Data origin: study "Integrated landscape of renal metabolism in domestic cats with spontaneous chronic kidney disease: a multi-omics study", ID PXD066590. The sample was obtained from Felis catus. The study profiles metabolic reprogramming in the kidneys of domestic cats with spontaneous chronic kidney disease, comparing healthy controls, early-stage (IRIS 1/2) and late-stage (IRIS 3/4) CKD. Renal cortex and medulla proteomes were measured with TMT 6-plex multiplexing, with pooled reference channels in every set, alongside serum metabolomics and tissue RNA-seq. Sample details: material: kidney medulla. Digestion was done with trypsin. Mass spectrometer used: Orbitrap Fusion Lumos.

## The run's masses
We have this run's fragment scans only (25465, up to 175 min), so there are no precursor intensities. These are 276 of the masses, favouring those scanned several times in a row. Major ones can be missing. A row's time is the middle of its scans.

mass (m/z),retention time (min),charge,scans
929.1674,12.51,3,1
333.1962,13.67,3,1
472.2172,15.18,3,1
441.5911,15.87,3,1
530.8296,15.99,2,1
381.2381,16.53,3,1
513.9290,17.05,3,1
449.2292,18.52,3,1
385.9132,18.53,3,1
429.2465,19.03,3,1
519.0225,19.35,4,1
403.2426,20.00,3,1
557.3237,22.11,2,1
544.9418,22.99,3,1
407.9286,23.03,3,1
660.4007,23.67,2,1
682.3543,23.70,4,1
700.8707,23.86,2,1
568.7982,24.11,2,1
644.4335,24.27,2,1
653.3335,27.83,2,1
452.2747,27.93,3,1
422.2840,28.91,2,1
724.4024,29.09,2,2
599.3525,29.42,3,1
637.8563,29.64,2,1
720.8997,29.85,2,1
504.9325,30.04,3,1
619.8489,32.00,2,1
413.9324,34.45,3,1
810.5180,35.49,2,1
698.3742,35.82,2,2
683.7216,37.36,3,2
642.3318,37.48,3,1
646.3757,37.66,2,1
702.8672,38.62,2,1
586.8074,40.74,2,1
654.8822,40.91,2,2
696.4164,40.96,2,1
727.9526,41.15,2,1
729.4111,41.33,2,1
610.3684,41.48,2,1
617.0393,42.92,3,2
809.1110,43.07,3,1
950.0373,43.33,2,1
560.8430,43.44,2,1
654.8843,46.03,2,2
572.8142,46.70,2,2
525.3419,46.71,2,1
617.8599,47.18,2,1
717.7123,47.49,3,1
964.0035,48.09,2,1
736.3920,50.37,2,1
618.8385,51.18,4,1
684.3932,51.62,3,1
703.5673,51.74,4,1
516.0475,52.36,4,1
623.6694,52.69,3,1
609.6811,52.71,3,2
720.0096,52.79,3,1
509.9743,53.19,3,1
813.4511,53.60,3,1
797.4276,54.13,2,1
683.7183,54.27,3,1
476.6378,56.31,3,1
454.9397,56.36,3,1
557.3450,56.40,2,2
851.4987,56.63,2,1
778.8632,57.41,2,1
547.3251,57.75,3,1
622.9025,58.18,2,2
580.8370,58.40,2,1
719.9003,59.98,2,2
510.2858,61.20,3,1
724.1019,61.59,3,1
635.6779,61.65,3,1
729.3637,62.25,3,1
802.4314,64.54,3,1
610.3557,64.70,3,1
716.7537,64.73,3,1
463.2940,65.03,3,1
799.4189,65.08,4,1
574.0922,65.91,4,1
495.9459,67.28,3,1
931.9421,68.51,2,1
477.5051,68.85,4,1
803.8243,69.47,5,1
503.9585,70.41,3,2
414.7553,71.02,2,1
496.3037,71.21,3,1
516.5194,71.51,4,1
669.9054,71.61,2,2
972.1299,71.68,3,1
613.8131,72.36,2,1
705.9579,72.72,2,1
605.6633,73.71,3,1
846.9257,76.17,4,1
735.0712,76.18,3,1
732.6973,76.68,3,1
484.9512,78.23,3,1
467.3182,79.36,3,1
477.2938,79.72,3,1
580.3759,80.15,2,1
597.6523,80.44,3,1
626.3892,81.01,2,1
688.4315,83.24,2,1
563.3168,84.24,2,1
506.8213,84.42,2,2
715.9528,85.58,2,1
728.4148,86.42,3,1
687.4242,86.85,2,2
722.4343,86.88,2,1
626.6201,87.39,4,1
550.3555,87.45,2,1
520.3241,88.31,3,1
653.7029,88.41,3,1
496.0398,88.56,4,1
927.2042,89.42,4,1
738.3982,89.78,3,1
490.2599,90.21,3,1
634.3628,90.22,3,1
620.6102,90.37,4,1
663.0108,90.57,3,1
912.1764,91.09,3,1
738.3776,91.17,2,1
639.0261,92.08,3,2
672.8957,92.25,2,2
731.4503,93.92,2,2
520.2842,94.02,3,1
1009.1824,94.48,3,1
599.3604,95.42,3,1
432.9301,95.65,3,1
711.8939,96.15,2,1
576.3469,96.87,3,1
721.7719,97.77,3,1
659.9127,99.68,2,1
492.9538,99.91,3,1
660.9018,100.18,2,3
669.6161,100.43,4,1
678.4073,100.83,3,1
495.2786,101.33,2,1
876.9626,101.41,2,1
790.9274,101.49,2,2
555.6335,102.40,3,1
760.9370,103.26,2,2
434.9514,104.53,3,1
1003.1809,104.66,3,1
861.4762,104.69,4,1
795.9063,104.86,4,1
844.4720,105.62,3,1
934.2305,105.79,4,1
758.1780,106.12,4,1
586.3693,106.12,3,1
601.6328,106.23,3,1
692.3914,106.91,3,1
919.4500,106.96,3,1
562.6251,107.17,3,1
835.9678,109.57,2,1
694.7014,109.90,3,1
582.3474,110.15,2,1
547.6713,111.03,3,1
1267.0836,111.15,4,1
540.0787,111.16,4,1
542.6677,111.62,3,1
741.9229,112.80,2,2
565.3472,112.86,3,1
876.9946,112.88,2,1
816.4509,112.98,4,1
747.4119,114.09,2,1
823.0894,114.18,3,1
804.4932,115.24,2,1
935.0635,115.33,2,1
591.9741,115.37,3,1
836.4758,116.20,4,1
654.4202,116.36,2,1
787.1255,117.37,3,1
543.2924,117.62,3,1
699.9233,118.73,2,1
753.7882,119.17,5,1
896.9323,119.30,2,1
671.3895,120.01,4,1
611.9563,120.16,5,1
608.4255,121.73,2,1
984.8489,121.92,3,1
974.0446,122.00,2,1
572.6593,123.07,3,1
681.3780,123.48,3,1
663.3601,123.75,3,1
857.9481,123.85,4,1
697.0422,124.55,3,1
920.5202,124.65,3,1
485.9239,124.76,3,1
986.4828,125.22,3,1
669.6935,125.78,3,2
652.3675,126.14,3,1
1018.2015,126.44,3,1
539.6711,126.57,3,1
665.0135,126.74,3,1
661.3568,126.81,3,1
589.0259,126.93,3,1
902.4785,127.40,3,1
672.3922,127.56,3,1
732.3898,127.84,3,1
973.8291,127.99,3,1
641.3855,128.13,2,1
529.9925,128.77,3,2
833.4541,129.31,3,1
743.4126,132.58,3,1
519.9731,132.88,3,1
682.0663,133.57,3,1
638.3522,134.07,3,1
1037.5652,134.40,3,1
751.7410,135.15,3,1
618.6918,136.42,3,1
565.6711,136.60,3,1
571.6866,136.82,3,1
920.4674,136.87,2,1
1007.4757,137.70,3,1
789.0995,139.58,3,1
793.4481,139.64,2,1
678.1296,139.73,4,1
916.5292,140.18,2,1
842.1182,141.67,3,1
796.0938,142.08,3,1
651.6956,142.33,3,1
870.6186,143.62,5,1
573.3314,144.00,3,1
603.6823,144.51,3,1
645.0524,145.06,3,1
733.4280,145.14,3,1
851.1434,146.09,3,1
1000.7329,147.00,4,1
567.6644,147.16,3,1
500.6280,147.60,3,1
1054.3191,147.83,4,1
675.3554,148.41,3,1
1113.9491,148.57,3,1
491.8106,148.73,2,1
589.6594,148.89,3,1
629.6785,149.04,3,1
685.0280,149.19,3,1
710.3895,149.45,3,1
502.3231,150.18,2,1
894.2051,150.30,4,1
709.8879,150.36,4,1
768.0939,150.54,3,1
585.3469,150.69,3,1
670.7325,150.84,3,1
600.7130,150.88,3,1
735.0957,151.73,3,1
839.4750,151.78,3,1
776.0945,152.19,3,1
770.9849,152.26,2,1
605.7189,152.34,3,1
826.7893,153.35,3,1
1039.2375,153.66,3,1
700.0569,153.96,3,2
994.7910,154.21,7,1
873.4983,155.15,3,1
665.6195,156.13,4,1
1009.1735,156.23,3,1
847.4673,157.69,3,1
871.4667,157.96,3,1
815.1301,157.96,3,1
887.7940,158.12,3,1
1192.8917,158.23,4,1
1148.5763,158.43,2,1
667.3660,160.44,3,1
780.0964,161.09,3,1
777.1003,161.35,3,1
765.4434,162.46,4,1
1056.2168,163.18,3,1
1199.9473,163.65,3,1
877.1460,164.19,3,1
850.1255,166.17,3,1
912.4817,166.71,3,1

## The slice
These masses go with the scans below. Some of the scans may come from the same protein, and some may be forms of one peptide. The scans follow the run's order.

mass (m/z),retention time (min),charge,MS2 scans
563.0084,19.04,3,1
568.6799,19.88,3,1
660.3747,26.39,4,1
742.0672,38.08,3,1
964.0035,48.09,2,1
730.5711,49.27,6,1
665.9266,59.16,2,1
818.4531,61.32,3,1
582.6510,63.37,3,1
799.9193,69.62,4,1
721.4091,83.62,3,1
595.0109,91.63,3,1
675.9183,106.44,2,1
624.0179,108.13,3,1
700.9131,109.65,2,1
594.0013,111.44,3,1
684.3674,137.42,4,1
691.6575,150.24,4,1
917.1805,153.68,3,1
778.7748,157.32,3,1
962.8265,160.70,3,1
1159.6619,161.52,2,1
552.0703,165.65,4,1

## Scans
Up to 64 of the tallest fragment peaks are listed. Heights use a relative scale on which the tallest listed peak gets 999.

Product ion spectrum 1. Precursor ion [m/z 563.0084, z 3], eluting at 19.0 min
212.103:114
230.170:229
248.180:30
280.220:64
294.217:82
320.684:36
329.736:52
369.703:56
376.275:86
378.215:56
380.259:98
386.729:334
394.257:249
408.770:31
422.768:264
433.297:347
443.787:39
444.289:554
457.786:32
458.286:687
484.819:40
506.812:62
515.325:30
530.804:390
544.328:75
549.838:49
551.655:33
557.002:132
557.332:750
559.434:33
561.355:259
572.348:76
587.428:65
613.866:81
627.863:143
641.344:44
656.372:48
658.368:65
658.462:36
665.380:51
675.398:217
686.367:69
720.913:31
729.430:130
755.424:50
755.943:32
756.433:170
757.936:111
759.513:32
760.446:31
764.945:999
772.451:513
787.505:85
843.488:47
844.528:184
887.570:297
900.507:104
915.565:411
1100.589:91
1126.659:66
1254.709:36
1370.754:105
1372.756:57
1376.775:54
First choice: [+229.1629]-K[+229.1629]AEGAPNQGK[+229.1629], probability 0.99
From: Ribosome receptor lysine/proline rich domain-containing protein (RRBP1, A0ABI7VW46)
Peak labels: 557.332 is precursor-NH3 3+ | 458.286 is b5 2+ | 772.451 is y5 | 915.565 is b5 | 433.297 is y2 | 386.729 is y5 2+ | 887.570 is a5 | 422.768 is b4 2+ | 561.355 is y3 | 394.257 is b3 2+ | 230.170 is whole tag | 675.398 is y4 | 844.528 is b4 | 627.863 is b8 2+ | 557.002 is precursor-H2O 3+ | 212.103 is internal PN | 900.507 is y7 | 1100.589 is y9 | 376.275 is y1 | 787.505 is b3 | 294.217 is b1 2+ | 544.328 is y3-NH3 | 1126.659 is b7 | 658.368 is y4-NH3 | 587.428 is b1 | 506.812 is b6 2+ | 378.215 is y5-NH3 2+ | 329.736 is b2 2+ | 755.424 is y5-NH3 | 656.372 is b9 2+ | 843.488 is y6 | 1254.709 is b8 | 658.462 is b2 | 559.434 is a1 | 759.513 is a3

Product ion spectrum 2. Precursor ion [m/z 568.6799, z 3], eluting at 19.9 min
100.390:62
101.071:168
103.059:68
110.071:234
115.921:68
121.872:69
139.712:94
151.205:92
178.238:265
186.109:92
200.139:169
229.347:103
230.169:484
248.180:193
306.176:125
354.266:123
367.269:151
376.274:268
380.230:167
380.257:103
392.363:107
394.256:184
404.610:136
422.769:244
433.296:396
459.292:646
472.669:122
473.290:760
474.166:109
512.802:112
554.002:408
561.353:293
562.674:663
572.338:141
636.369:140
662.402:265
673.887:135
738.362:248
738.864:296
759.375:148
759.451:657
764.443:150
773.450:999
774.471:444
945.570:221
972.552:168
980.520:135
First choice: [+229.1629]-K[+229.1629]AEGTPTQGK[+229.1629], probability 0.99
From: Ribosome receptor lysine/proline rich domain-containing protein (RRBP1, A0ABI7VW46)
Peak labels: 473.290 is b5 2+ | 562.674 is precursor-H2O 3+ | 759.451 is y5 | 230.169 is whole tag | 433.296 is y2 | 561.353 is y3 | 376.274 is y1 | 662.402 is y4 | 422.769 is b4 2+ | 945.570 is b5 | 394.256 is b3 2+ | 101.071 is imm. Q | 380.230 is y5 2+ | 572.338 is b7 2+ | 636.369 is b8 2+

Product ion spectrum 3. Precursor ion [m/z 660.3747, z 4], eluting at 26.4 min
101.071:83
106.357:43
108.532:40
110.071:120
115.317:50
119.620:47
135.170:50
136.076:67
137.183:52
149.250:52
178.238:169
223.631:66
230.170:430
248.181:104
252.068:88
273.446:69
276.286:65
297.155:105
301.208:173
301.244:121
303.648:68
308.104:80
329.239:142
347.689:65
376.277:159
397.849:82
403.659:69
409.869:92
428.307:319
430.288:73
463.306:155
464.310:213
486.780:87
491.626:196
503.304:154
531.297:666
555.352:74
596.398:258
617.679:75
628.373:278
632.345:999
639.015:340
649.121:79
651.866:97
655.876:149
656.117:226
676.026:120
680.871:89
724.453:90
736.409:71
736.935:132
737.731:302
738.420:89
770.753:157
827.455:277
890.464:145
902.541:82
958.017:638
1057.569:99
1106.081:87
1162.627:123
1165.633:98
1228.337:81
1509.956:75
First choice: [+229.1629]-VVPAQPSEEGPARK[+229.1629]DENK[+229.1629], probability 0.90
From: RRM domain-containing protein (EIF4B, A0ABI8AMC7)
Peak labels: 958.017 is y13 2+ | 230.170 is whole tag | 639.015 is y13 3+ | 428.307 is b2 | 737.731 is y16 3+ | 596.398 is b4 | 656.117 is precursor-NH3 4+ | 491.626 is y9 3+ | 376.277 is y1 | 770.753 is y17 3+ | 655.876 is precursor-H2O 4+ | 329.239 is b1 | 736.935 is y9 2+ | 301.244 is a1 | 297.155 is internal PAQ | 1057.569 is y15 2+ | 724.453 is b5 | 1106.081 is y16 2+ | 101.071 is imm. Q

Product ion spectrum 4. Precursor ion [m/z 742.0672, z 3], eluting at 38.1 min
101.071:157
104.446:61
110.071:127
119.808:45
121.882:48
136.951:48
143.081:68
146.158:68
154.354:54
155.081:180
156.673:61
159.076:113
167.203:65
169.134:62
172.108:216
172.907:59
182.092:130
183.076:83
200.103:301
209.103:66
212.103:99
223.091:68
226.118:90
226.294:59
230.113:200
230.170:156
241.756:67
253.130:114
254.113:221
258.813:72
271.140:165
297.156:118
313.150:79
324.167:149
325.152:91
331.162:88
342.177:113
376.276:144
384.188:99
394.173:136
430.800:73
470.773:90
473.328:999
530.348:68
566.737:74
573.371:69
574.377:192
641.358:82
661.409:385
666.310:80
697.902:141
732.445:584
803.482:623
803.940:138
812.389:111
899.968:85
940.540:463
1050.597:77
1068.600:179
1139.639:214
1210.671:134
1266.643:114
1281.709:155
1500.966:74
First choice: QAAASATQTIAAAQHAASTPK[+229.1629], probability 0.99
From: Talin 1 (TLN1, A0ABI7X3T2)
Peak labels: 473.328 is y2 | 803.482 is y6 | 732.445 is y5 | 940.540 is y7 | 661.409 is y4 | 200.103 is b2 | 254.113 is b3-NH3 | 172.108 is a2 | 1139.639 is y9 | 230.113 is internal TQ | 574.377 is y3 | 1068.600 is y8 | 271.140 is b3 | 101.071 is a1 | 230.170 is whole tag | 1281.709 is y11 | 324.167 is b4-H2O | 376.276 is y1 | 697.902 is y12 2+ | 803.940 is y14-NH3 2+ | 1210.671 is y10 | 182.092 is b2-H2O | 110.071 is imm. H | 253.130 is b3-H2O | 1266.643 is b14-H2O | 342.177 is b4 | 159.076 is internal AS | 812.389 is b9-H2O | 212.103 is internal TQ-H2O | 325.152 is b4-NH3 | 470.773 is y7 2+ | 331.162 is internal TQT | 183.076 is b2-NH3 | 641.358 is y11 2+ | 313.150 is internal TQT-H2O | 1050.597 is y8-H2O | 143.081 is internal AA | 209.103 is internal HA

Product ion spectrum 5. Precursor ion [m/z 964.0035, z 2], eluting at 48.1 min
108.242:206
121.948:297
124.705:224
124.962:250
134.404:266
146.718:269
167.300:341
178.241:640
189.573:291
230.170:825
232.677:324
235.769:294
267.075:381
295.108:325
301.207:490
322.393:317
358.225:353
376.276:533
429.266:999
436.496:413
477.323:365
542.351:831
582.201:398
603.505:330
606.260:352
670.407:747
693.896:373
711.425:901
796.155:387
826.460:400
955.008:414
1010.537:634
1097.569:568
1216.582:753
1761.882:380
First choice: [+229.1629]-AGALQC[+57.0215]SPSDAYTK[+229.1629], probability 0.99
From: Talin 1 (TLN1, A0ABI7X3T2)
Peak labels: 429.266 is b3 | 711.425 is y4 | 542.351 is b4 | 230.170 is whole tag | 1216.582 is b10 | 670.407 is b5 | 1010.537 is y7 | 1097.569 is y8 | 376.276 is y1 | 301.207 is b1 | 477.323 is y2 | 358.225 is b2

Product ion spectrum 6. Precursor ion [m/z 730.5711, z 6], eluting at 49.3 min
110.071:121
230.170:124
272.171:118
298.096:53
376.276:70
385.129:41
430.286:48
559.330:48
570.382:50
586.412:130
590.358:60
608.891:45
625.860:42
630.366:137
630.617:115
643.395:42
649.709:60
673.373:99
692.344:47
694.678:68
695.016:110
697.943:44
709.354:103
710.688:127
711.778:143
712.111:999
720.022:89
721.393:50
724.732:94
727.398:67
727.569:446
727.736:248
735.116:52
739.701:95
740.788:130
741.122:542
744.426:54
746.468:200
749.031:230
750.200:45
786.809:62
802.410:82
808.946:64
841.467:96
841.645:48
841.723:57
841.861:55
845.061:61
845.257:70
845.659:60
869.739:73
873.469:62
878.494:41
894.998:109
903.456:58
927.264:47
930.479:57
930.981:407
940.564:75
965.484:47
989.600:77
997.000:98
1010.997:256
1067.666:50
First choice: [+229.1629]-SLENETLNK[+229.1629]EEDC[+57.0215]HSPTSK[+229.1629]PPK[+229.1629]PEQPLK[+229.1629], probability 0.99
From: RRM domain-containing protein (EIF4B, A0ABI8AMC7)
Peak labels: 712.111 is y13 3+ | 741.122 is y14 3+ | 727.569 is precursor-H2O 6+ | 930.981 is b12 2+ | 1010.997 is b13 2+ | 727.736 is precursor-NH3 6+ | 749.031 is b15 3+ | 746.468 is y9 2+ | 586.412 is y3 | 230.170 is whole tag | 110.071 is imm. H | 673.373 is b4 | 720.022 is b14 3+ | 802.410 is b5 | 940.564 is y6 | 376.276 is y1 | 808.946 is b10 2+ | 873.469 is b11 2+ | 786.809 is y15 3+ | 903.456 is b6 | 744.426 is b9 2+ | 298.096 is internal C[+57.0215]H | 1067.666 is y13 2+ | 430.286 is b2 | 559.330 is b3 | 697.943 is y8 2+ | 643.395 is internal PTSK[+229.1629] | 878.494 is y17 3+ | 385.129 is internal C[+57.0215]HS

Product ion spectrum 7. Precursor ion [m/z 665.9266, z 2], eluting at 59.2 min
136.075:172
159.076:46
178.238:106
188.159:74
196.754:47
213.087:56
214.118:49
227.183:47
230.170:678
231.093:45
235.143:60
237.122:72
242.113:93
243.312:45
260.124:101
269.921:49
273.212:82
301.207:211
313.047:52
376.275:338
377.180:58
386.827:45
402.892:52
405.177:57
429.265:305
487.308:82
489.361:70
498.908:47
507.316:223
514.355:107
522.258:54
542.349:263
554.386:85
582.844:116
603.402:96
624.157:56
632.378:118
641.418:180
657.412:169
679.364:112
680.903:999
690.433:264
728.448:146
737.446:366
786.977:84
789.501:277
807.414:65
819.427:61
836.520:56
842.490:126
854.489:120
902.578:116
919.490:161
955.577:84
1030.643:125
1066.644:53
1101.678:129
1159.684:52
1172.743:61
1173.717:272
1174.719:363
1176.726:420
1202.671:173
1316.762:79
First choice: [+229.1629]-AQIVSNLK[+229.1629], probability 0.99
From: Talin 1 (TLN1, A0ABI7X3T2)
Peak labels: 230.170 is whole tag | 376.275 is y1 | 429.265 is b2 | 789.501 is y5 | 690.433 is y4 | 542.349 is b3 | 507.316 is y7-NH3 2+ | 301.207 is b1 | 641.418 is b4 | 657.412 is precursor-NH3 2+ | 728.448 is b5 | 842.490 is b6 | 1030.643 is y7 | 902.578 is y6 | 514.355 is a3 | 603.402 is y3 | 955.577 is b7 | 273.212 is a1 | 489.361 is y2

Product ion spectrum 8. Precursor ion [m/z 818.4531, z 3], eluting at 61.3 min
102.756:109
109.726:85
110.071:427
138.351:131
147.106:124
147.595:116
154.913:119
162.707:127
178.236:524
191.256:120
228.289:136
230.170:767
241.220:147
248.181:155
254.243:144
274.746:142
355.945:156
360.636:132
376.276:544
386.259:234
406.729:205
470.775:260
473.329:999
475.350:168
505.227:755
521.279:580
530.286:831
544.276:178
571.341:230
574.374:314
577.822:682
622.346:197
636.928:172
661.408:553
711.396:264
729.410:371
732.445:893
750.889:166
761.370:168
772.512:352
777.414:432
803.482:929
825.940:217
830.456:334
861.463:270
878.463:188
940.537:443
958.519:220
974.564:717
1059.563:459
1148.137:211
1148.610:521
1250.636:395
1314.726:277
Relative to scan 4, this peptide measures about 229.16 Da heavier. Shared peaks include scan 4's y1, y2, y3, y4, y5, y6, y7 and y7 2+. Moved by the same mass: scan 4's b4 to 571.341.
First choice: [+229.1629]-QAAASATQTIAAAQHAASTPK[+229.1629], probability 0.99
From: Talin 1 (TLN1, A0ABI7X3T2)
Peak labels: 473.329 is y2 | 803.482 is y6 | 732.445 is y5 | 230.170 is whole tag | 661.408 is y4 | 376.276 is y1 | 1059.563 is b9 | 940.537 is y7 | 110.071 is imm. H | 729.410 is b6 | 830.456 is b7 | 574.374 is y3 | 1314.726 is b12 | 861.463 is b16 2+ | 711.396 is b6-H2O | 470.775 is y7 2+ | 571.341 is b4 | 958.519 is b8 | 825.940 is b15 2+

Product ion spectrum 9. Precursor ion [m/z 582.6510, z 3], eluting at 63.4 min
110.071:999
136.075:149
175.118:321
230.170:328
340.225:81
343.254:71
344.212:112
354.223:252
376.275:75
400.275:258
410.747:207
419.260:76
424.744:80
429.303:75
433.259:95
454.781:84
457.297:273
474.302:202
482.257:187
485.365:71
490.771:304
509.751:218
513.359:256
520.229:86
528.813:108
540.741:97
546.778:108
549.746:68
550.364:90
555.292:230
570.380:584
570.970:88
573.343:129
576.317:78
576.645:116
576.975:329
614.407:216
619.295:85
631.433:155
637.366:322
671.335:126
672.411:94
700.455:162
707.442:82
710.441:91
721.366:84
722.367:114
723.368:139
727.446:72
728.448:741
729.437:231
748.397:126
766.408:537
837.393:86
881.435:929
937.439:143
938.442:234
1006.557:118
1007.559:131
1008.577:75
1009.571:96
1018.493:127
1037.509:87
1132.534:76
First choice: [+229.1629]-IGITNHDEYSLVR, probability 0.99
From: Talin 1 (TLN1, A0ABI7X3T2)
Peak labels: 110.071 is imm. H | 881.435 is y7 | 728.448 is b5 | 766.408 is y6 | 576.975 is precursor-NH3 3+ | 230.170 is whole tag | 637.366 is y5 | 175.118 is y1 | 490.771 is b7 2+ | 400.275 is b2 | 513.359 is b3 | 555.292 is b8 2+ | 509.751 is y8 2+ | 614.407 is b4 | 474.302 is y4 | 482.257 is b7-NH3 2+ | 700.455 is a5 | 136.075 is imm. Y | 1018.493 is y8 | 748.397 is y6-H2O | 671.335 is b10-H2O 2+ | 576.645 is precursor-H2O 3+ | 546.778 is b8-NH3 2+ | 433.259 is b6 2+ | 710.441 is b5-H2O | 424.744 is b6-NH3 2+ | 1132.534 is y9 | 343.254 is b1 | 485.365 is a3
Looks chimeric with: [+229.1629]-NLLHVTDTGVGMTR (3+), giving 457.297 is b2 | 570.380 is b3 | 707.442 is b4 | 721.366 is y7 | 937.439 is y9

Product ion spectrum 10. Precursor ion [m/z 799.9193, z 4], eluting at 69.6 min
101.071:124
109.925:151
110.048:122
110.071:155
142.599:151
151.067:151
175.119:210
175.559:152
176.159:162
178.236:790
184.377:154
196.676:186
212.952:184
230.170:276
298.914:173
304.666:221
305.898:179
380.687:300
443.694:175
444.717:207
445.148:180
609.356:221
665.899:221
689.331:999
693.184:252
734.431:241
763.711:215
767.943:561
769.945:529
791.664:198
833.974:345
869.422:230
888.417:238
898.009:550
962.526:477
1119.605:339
First choice: [+229.1629]-DTQDAQASQVEQQAHLK[+229.1629]ELESQVR, probability 0.90
From: Ribosome receptor lysine/proline rich domain-containing protein (RRBP1, A0ABI7VW46)
Peak labels: 689.331 is b4 | 898.009 is y13 2+ | 769.945 is y11 2+ | 962.526 is y14 2+ | 833.974 is y12 2+ | 1119.605 is y17 2+ | 230.170 is whole tag | 734.431 is y10 2+ | 665.899 is y9 2+ | 609.356 is y8 2+ | 175.119 is y1 | 110.071 is imm. H | 101.071 is imm. Q

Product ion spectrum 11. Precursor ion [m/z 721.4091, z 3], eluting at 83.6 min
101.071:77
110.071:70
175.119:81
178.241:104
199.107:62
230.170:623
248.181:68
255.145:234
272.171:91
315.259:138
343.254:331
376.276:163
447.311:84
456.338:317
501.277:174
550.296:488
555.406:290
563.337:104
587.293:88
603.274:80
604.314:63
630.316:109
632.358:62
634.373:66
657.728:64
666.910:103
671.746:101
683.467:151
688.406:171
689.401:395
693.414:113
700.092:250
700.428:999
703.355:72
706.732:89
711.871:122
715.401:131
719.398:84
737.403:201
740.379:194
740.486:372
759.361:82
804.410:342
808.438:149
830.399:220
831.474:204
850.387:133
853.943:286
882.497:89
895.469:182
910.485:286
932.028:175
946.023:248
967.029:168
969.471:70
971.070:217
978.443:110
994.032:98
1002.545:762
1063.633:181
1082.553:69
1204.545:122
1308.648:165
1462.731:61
First choice: [+229.1629]-LLVQGPPELRAEETQPR, probability 0.99
From: Ig-like domain-containing protein (BCAM, A0ABI7Y6U1)
Peak labels: 230.170 is whole tag | 550.296 is y9 2+ | 740.486 is b5 | 804.410 is y14 2+ | 343.254 is b1 | 456.338 is b2 | 555.406 is b3 | 910.485 is y16 2+ | 853.943 is y15 2+ | 946.023 is b15 2+ | 255.145 is y2-NH3 | 830.399 is y7 | 831.474 is b13 2+ | 740.379 is y13 2+ | 1063.633 is b8 | 501.277 is y4 | 1308.648 is y11-NH3 | 683.467 is b4 | 315.259 is a1 | 715.401 is precursor-H2O 3+ | 711.871 is y12 2+ | 630.316 is y5 | 666.910 is b10 2+ | 272.171 is y2 | 759.361 is y6 | 175.119 is y1 | 101.071 is imm. Q | 703.355 is y12-NH3 2+ | 969.471 is y8-NH3 | 1082.553 is y9-NH3 | 1462.731 is y13-NH3

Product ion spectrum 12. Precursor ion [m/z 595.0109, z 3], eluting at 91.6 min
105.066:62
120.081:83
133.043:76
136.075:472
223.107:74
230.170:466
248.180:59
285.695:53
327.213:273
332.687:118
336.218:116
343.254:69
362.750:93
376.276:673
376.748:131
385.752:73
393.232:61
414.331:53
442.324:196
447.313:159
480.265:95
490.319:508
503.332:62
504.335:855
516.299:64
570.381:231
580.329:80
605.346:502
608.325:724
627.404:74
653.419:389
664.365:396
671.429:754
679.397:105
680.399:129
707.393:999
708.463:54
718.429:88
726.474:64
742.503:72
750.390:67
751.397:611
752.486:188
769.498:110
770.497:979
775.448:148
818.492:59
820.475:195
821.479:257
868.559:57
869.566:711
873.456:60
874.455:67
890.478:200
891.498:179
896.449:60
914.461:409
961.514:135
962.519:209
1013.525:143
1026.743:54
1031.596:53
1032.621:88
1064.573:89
First choice: [+229.1629]-IVQTVVYSC[+57.0215]GAK[+229.1629], probability 0.99
From: Long-chain-fatty-acid--CoA ligase (ACSL5, A0ABI7W132)
Peak labels: 770.497 is b5 | 504.335 is y3 | 671.429 is b4 | 869.566 is b6 | 376.276 is y1 | 751.397 is y5 | 136.075 is imm. Y | 230.170 is whole tag | 914.461 is y6 | 664.365 is y4 | 653.419 is b4-H2O | 570.381 is b3 | 442.324 is b2 | 752.486 is b5-H2O | 447.313 is y2 | 1013.525 is y7 | 332.687 is y4 2+ | 1032.621 is b7 | 133.043 is imm. C(cam) | 742.503 is a5 | 343.254 is b1 | 896.449 is y6-H2O | 414.331 is a2

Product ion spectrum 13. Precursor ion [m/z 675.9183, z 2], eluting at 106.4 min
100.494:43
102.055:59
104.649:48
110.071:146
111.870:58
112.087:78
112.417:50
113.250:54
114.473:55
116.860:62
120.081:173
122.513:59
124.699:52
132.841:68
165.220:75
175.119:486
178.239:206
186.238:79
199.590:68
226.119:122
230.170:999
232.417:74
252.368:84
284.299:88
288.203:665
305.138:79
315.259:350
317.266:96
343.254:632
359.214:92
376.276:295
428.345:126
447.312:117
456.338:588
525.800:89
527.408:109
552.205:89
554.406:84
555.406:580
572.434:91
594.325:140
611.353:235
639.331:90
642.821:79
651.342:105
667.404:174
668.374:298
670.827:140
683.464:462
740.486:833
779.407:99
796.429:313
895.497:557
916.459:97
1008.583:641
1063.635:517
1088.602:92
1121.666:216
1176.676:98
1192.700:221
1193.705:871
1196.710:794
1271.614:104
Against scan 11, the neutral mass is about 811.38 Da lighter. The peaks in common include scan 11's b1, b2, b3, b4, b5, b8 and y1.
First choice: [+229.1629]-LLVQGPPELR, probability 0.99
From: Ig-like domain-containing protein (BCAM, A0ABI7Y6U1)
Peak labels: 230.170 is whole tag | 740.486 is b5 | 288.203 is y2 | 1008.583 is y9 | 343.254 is b1 | 456.338 is b2 | 555.406 is b3 | 895.497 is y8 | 1063.635 is b8 | 175.119 is y1 | 683.464 is b4 | 315.259 is a1 | 796.429 is y7 | 668.374 is y6 | 611.353 is y5 | 667.404 is precursor-NH3 2+ | 594.325 is y5-NH3 | 428.345 is a2 | 527.408 is a3 | 651.342 is y6-NH3 | 779.407 is y7-NH3 | 112.087 is imm. R-NH3 | 102.055 is imm. E

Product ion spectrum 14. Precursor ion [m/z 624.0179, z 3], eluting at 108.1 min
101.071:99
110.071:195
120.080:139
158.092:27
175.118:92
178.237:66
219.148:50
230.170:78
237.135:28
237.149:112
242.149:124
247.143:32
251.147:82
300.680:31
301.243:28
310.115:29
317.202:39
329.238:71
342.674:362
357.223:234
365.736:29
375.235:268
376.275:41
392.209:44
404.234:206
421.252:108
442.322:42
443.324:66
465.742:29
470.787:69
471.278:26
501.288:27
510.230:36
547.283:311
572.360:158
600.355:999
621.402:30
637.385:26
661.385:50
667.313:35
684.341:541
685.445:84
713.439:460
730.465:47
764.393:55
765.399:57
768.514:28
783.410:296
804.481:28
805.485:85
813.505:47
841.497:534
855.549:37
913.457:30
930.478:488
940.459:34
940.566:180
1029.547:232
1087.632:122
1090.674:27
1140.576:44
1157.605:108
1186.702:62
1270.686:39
First choice: [+229.1629]-SSPVLQVFVHGDSLR, probability 0.99
From: Long-chain-fatty-acid--CoA ligase (ACSL5, A0ABI7W132)
Peak labels: 600.355 is b4 | 684.341 is y6 | 841.497 is b6 | 930.478 is y8 | 713.439 is b5 | 342.674 is y6 2+ | 547.283 is y5 | 783.410 is y7 | 375.235 is y3 | 357.223 is y3-H2O | 1029.547 is y9 | 404.234 is b2 | 110.071 is imm. H | 940.566 is b7 | 572.360 is a4 | 120.080 is imm. F | 242.149 is internal LQ | 1087.632 is b8 | 1157.605 is y10 | 101.071 is imm. Q | 175.118 is y1 | 685.445 is a5 | 230.170 is whole tag | 1186.702 is b9 | 765.399 is y7-H2O | 219.148 is internal VF-CO | 813.505 is a6 | 392.209 is y7 2+ | 1140.576 is y10-NH3 | 317.202 is b1 | 1270.686 is y11 | 667.313 is y6-NH3 | 247.143 is internal VF | 913.457 is y8-NH3 | 465.742 is y8 2+ | 310.115 is internal HGD | 237.135 is internal VH | 501.288 is b3 | 158.092 is y1-NH3

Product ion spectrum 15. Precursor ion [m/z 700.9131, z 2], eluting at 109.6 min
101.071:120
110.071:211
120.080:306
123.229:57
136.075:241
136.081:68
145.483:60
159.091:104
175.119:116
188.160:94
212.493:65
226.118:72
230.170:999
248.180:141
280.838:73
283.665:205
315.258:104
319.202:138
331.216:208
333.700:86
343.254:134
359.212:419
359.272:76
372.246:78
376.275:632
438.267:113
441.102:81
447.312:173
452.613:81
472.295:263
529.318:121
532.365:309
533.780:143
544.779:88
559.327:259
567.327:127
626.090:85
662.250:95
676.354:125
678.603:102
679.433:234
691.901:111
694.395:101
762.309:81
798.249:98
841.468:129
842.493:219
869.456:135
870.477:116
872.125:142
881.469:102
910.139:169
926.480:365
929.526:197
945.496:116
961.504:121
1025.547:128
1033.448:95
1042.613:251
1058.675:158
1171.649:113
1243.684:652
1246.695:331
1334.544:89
First choice: [+229.1629]-ELSYFGVK[+229.1629], probability 0.99
From: Retinol dehydrogenase 16 (RDH16, A0ABI7Y505)
Peak labels: 230.170 is whole tag | 376.275 is y1 | 359.212 is b1 | 926.480 is b6 | 532.365 is y3 | 120.080 is imm. F | 472.295 is b2 | 559.327 is b3 | 1042.613 is y7 | 136.075 is imm. Y | 679.433 is y4 | 842.493 is y5 | 331.216 is a1 | 929.526 is y6 | 869.456 is b5 | 841.468 is a5 | 1025.547 is b7 | 691.901 is precursor-H2O 2+

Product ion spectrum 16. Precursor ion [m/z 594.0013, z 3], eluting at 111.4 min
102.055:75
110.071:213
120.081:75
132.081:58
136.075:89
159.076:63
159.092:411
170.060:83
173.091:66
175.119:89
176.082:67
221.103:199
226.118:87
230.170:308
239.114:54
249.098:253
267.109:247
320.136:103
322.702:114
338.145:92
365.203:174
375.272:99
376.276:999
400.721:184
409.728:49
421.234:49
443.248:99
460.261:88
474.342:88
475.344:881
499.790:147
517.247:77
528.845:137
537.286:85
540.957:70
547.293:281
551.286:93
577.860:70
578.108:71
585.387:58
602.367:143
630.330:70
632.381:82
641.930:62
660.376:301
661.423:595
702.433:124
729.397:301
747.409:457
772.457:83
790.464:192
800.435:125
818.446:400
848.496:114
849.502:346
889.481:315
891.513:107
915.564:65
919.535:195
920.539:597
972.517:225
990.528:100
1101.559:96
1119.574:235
First choice: [+229.1629]-TESISAATEWVK[+229.1629], probability 0.99
From: Retinol dehydrogenase 16 (RDH16, A0ABI7Y505)
Peak labels: 376.276 is y1 | 475.344 is y2 | 661.423 is y3 | 747.409 is b5 | 159.092 is imm. W | 818.446 is b6 | 889.481 is b7 | 230.170 is whole tag | 729.397 is b5-H2O | 660.376 is b4 | 547.293 is b3 | 1119.574 is b9 | 972.517 is b8-H2O | 790.464 is y4 | 800.435 is b6-H2O | 322.702 is y3-NH3 2+ | 891.513 is y5 | 990.528 is b8 | 1101.559 is b9-H2O | 460.261 is b2 | 772.457 is y4-H2O | 632.381 is a4 | 102.055 is imm. E | 173.091 is internal AT | 159.076 is internal SA

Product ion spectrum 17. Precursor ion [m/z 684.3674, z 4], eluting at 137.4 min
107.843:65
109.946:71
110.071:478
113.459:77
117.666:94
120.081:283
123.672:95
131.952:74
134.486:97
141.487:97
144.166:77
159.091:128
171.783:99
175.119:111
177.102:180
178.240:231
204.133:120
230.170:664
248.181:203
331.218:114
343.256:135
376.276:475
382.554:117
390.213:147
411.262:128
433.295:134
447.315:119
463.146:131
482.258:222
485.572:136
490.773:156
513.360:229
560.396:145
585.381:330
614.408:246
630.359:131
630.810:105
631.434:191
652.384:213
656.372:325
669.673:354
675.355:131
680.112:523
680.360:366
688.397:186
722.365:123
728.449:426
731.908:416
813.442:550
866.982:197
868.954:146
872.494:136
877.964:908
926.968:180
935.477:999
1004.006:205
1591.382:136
Relative to scan 9, this peptide measures about 988.51 Da heavier. Shared peaks include that scan's b1, b3, b4, b5 and b7 2+. Moved by the same mass, divided by the ion's charge: scan 9's y8 2+ to 1004.006 (y14 2+ here).
First choice: [+229.1629]-IGITNHDEYSLVRELMEEK[+229.1629], probability 0.99
From: Talin 1 (TLN1, A0ABI7X3T2)
Peak labels: 935.477 is y13 2+ | 877.964 is y12 2+ | 230.170 is whole tag | 813.442 is y11 2+ | 680.112 is precursor-NH3 4+ | 110.071 is imm. H | 376.276 is y1 | 728.449 is b5 | 731.908 is y10 2+ | 680.360 is precursor-NH3 4+ isotope | 669.673 is y14 3+ | 614.408 is b4 | 513.360 is b3 | 482.258 is b7-NH3 2+ | 1004.006 is y14 2+ | 688.397 is y9 2+ | 926.968 is y13-NH3 2+ | 490.773 is b7 2+ | 868.954 is y12-H2O 2+ | 343.256 is b1

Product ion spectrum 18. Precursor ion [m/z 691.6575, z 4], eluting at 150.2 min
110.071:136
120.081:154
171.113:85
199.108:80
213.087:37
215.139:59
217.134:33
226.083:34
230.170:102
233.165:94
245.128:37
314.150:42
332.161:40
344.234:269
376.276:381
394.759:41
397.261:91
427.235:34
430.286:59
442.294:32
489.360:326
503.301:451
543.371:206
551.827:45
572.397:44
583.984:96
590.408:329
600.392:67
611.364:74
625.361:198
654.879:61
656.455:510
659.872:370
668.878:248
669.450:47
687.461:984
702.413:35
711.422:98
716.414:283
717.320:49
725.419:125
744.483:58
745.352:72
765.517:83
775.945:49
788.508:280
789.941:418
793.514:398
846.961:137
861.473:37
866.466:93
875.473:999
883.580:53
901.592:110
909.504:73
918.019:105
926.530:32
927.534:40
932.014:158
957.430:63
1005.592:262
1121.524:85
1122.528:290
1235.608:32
First choice: [+229.1629]-SILLHPDPFSIENGLLTPTLK[+229.1629], probability 0.99
From: Long-chain-fatty-acid--CoA ligase (ACSL5, A0ABI7W132)
Peak labels: 875.473 is b14 2+ | 687.461 is y4 | 656.455 is b4 | 503.301 is b7 2+ | 789.941 is b12 2+ | 793.514 is b5 | 376.276 is y1 | 659.872 is b10-H2O 2+ | 590.408 is y3 | 489.360 is y2 | 716.414 is b11-H2O 2+ | 788.508 is y5 | 344.234 is y4 2+ | 1005.592 is b7 | 668.878 is b10 2+ | 543.371 is b3 | 625.361 is b9 2+ | 932.014 is b15 2+ | 120.081 is imm. F | 846.961 is b13 2+ | 110.071 is imm. H | 725.419 is b11 2+ | 901.592 is y6 | 230.170 is whole tag | 866.466 is b14-H2O 2+ | 397.261 is b5 2+ | 171.113 is internal GL | 765.517 is a5 | 199.108 is internal TP | 215.139 is internal LT | 430.286 is b2 | 883.580 is y6-H2O | 669.450 is y4-H2O | 551.827 is b8 2+ | 572.397 is y3-H2O | 314.150 is internal PFS-H2O | 394.759 is y5 2+ | 332.161 is internal PFS | 245.128 is internal PF | 213.087 is internal PD | 217.134 is internal PF-CO | 442.294 is y6-H2O 2+

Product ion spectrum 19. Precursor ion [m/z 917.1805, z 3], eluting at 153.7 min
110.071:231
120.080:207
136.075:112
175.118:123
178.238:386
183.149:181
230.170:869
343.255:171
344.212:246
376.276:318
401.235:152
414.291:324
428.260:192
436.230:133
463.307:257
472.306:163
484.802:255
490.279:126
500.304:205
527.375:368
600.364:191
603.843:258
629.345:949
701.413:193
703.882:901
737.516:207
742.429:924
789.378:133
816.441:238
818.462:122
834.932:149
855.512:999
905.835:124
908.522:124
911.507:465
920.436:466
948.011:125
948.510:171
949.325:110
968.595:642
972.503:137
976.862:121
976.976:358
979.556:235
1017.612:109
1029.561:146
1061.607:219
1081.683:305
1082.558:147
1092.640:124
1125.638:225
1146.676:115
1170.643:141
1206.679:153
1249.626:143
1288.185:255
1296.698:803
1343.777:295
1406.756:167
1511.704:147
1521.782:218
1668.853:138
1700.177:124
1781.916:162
First choice: [+229.1629]-NGVEILLLFDAENLGK[+229.1629]ENFR, probability 0.99
From: Long-chain-fatty-acid--CoA ligase (ACSL5, A0ABI7W132)
Peak labels: 855.512 is b6 | 629.345 is b4 | 742.429 is b5 | 703.882 is y10 2+ | 230.170 is whole tag | 968.595 is b7 | 911.507 is precursor-NH3 3+ | 1081.683 is b8 | 1343.777 is b10 | 603.843 is y8 2+ | 344.212 is b1 | 979.556 is y6 | 1521.782 is y11 | 120.080 is imm. F | 500.304 is b3 | 948.510 is y14 2+ isotope | 1406.756 is y10 | 472.306 is a3 | 1206.679 is y8 | 401.235 is b2 | 834.932 is y12 2+ | 1668.853 is y12 | 436.230 is y3 | 490.279 is y6 2+ | 948.011 is y14 2+ | 1092.640 is y7 | 175.118 is y1

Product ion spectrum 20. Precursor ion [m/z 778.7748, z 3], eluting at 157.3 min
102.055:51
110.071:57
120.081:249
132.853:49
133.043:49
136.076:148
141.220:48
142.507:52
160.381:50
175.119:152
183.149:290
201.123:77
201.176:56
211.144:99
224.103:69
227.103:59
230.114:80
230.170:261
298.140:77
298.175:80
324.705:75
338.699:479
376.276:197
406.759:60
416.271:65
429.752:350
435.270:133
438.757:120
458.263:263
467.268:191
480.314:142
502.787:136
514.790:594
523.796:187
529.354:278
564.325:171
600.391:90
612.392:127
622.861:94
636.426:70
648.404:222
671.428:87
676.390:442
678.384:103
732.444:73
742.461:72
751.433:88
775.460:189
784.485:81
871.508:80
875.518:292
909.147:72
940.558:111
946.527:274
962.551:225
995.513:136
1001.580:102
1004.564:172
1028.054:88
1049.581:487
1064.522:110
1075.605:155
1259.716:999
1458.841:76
First choice: [+229.1629]-VSLM[+15.9949]VTGAAPISSPVLMFLR, probability 0.99
From: Long-chain-fatty-acid--CoA ligase (ACSL5, A0ABI7W132)
Peak labels: 1259.716 is y11 | 1049.581 is y9 | 676.390 is b4 | 429.752 is y7-NH3 2+ | 875.518 is y7 | 183.149 is internal PI-CO | 529.354 is b3 | 230.170 is whole tag | 120.081 is imm. F | 962.551 is y8 | 775.460 is b5 | 1004.564 is b8 | 1075.605 is b9 | 175.119 is y1 | 435.270 is y3 | 612.392 is b4-CH4SO | 211.144 is internal PI | 230.114 is internal TGA | 298.175 is internal PIS | 201.123 is internal SL | 416.271 is b2

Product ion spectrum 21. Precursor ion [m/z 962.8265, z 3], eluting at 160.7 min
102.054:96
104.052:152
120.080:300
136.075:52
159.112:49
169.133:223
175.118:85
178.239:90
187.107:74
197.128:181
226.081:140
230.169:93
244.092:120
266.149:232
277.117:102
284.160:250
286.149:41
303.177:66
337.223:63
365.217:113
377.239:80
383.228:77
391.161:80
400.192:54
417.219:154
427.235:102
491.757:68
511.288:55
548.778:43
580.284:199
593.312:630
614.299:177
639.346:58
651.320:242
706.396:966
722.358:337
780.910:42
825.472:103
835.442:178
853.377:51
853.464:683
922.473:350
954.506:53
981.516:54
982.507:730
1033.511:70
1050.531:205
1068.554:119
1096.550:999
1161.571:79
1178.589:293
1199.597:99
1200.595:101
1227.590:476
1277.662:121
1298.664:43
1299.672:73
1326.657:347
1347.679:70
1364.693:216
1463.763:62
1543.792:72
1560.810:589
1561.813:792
First choice: [+229.1629]-FTDLFENMVPVSVQQSLAAYNQR, probability 0.99
From: BRO1 domain-containing protein (PDCD6IP, A0ABI7WEA7)
Peak labels: 1096.550 is b7 | 706.396 is b4 | 1561.813 is y14 isotope | 982.507 is b6 | 853.464 is b5 | 593.312 is b3 | 1560.810 is y14 | 1227.590 is b8 | 922.473 is y8 | 1326.657 is b9 | 722.358 is y6 | 120.080 is imm. F | 1178.589 is y10 | 284.160 is internal PVS | 651.320 is y5 | 266.149 is internal PVS-H2O | 169.133 is internal VP-CO | 1364.693 is y12 | 1050.531 is y9 | 580.284 is y4 | 197.128 is internal VP | 835.442 is y7 | 417.219 is y3 | 104.052 is imm. M | 226.081 is internal EN-H2O | 1277.662 is y11 | 244.092 is internal EN | 1068.554 is a7 | 825.472 is a5 | 427.235 is internal MVPV | 277.117 is internal FE | 1200.595 is a8 isotope | 1199.597 is a8 | 102.054 is imm. E | 230.169 is whole tag | 175.118 is y1 | 391.161 is internal FEN | 377.239 is b1 | 1161.571 is y10-NH3 | 383.228 is internal VPVS | 187.107 is internal VS | 1543.792 is y14-NH3 | 1033.511 is y9-NH3 | 303.177 is y2 | 1463.763 is y13 | 639.346 is internal PVSVQQ | 511.288 is internal PVSVQ | 400.192 is y3-NH3 | 954.506 is a6 | 136.075 is imm. Y | 159.112 is internal VS-CO | 1298.664 is a9 | 780.910 is y14 2+ | 286.149 is y2-NH3

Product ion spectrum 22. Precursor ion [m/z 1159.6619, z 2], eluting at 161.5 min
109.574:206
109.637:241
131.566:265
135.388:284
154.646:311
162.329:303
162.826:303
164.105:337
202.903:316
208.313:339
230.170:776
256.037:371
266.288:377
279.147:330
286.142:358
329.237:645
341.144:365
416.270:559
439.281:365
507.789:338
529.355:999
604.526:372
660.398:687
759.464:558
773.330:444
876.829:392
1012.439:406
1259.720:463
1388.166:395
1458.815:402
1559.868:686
Compared with scan 20, this peptide measures about 15.99 Da lighter. Shared peaks include that scan's b2, b3 and y11. Shifted by that mass: that scan's b4 to 660.398, b5 to 759.464.
First choice: [+229.1629]-VSLMVTGAAPISSPVLMFLR, probability 0.90
From: Long-chain-fatty-acid--CoA ligase (ACSL5, A0ABI7W132)
Peak labels: 529.355 is b3 | 230.170 is whole tag | 660.398 is b4 | 1559.868 is y15 | 329.237 is b1 | 416.270 is b2 | 759.464 is b5 | 1259.720 is y11 | 1458.815 is y14

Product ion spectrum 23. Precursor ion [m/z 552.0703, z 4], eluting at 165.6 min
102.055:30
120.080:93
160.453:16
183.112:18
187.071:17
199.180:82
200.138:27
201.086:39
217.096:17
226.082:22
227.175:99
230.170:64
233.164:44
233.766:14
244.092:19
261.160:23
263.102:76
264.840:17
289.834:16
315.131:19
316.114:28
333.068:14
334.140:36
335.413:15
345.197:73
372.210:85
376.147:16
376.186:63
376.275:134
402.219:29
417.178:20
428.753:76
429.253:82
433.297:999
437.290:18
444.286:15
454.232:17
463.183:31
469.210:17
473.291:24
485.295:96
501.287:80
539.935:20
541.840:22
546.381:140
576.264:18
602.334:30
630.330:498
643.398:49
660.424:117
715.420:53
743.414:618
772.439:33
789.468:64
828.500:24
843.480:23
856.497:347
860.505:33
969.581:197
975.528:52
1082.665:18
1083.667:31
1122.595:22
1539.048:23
First choice: [+229.1629]-N[+0.9840]GVEILLLFDAENLGK[+229.1629] via the M+1 peak, probability 0.90
From: Long-chain-fatty-acid--CoA ligase (ACSL5, A0ABI7W132)
Peak labels: 433.297 is y2 | 743.414 is b5 | 630.330 is b4 | 856.497 is b6 | 969.581 is b7 | 546.381 is y3 | 376.275 is y1 | 660.424 is y4 | 227.175 is internal IL | 120.080 is imm. F | 199.180 is internal IL-CO | 501.287 is b3 | 263.102 is internal FD | 345.197 is b1 | 230.170 is whole tag | 789.468 is y5 | 376.186 is internal LFD | 715.420 is a5 | 975.528 is y7 | 643.398 is y4-NH3 | 233.164 is internal LF-CO | 201.086 is internal AE | 334.140 is internal FDA | 860.505 is y6 | 772.439 is y5-NH3 | 463.183 is internal FDAE | 1083.667 is b8 isotope | 602.334 is a4 | 102.055 is imm. E | 402.219 is b2 | 316.114 is internal DAE | 473.291 is a3 | 828.500 is a6 | 843.480 is y6-NH3 | 261.160 is internal LF | 1122.595 is y8 | 226.082 is internal EN-H2O | 315.131 is internal AEN | 244.092 is internal EN | 1082.665 is b8 | 187.071 is internal DA

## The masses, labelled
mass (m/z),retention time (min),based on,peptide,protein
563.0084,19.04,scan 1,[+229.1629]-K[+229.1629]AEGAPNQGK[+229.1629],RRBP1
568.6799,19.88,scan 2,[+229.1629]-K[+229.1629]AEGTPTQGK[+229.1629],RRBP1
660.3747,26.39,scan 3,[+229.1629]-VVPAQPSEEGPARK[+229.1629]DENK[+229.1629],EIF4B
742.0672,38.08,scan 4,QAAASATQTIAAAQHAASTPK[+229.1629],TLN1
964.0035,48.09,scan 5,[+229.1629]-AGALQC[+57.0215]SPSDAYTK[+229.1629],TLN1
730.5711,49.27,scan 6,[+229.1629]-SLENETLNK[+229.1629]EEDC[+57.0215]HSPTSK[+229.1629]PPK[+229.1629]PEQPLK[+229.1629],EIF4B
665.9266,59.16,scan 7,[+229.1629]-AQIVSNLK[+229.1629],TLN1
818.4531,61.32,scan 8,[+229.1629]-QAAASATQTIAAAQHAASTPK[+229.1629],TLN1
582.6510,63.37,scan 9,[+229.1629]-IGITNHDEYSLVR,TLN1
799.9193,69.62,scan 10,[+229.1629]-DTQDAQASQVEQQAHLK[+229.1629]ELESQVR,RRBP1
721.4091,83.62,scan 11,[+229.1629]-LLVQGPPELRAEETQPR,BCAM
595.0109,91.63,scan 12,[+229.1629]-IVQTVVYSC[+57.0215]GAK[+229.1629],ACSL5
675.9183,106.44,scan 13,[+229.1629]-LLVQGPPELR,BCAM
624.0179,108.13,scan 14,[+229.1629]-SSPVLQVFVHGDSLR,ACSL5
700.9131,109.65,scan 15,[+229.1629]-ELSYFGVK[+229.1629],RDH16
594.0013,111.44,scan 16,[+229.1629]-TESISAATEWVK[+229.1629],RDH16
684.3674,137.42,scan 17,[+229.1629]-IGITNHDEYSLVRELMEEK[+229.1629],TLN1
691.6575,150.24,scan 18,[+229.1629]-SILLHPDPFSIENGLLTPTLK[+229.1629],ACSL5
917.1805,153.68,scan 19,[+229.1629]-NGVEILLLFDAENLGK[+229.1629]ENFR,ACSL5
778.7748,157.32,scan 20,[+229.1629]-VSLM[+15.9949]VTGAAPISSPVLMFLR,ACSL5
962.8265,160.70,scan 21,[+229.1629]-FTDLFENMVPVSVQQSLAAYNQR,PDCD6IP
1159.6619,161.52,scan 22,[+229.1629]-VSLMVTGAAPISSPVLMFLR,ACSL5
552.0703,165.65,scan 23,[+229.1629]-N[+0.9840]GVEILLLFDAENLGK[+229.1629] via the M+1 peak,ACSL5

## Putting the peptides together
- Scans 1, 2 and 10: 3 peptides of Ribosome receptor lysine/proline rich domain-containing protein (RRBP1, A0ABI7VW46). These scans cover residues 337-346, 636-645 and 1038-1061 of its 1474 residues.
- Scans 3 and 6: 2 peptides of RRM domain-containing protein (EIF4B, A0ABI8AMC7). These scans cover residues 450-477 and 517-534 of its 616 residues.
- Scans 4, 5, 7, 8, 9 and 17: 5 peptides of Talin 1 (TLN1, A0ABI7X3T2). These scans cover residues 119-137, 923-943, 1299-1306 and 1934-1947 of its 2541 residues.
- Scans 11 and 13: 2 peptides of Ig-like domain-containing protein (BCAM, A0ABI7Y6U1). These scans cover residues 435-451 of its 621 residues.
- Scans 12, 14, 18, 19, 20, 22 and 23: 6 peptides of Long-chain-fatty-acid--CoA ligase (ACSL5, A0ABI7W132). These scans cover residues 279-298, 367-378, 466-485, 618-632 and 693-713 of its 736 residues.
- Scans 15 and 16: 2 peptides of Retinol dehydrogenase 16 (RDH16, A0ABI7Y505). These scans cover residues 161-172 and 267-274 of its 391 residues.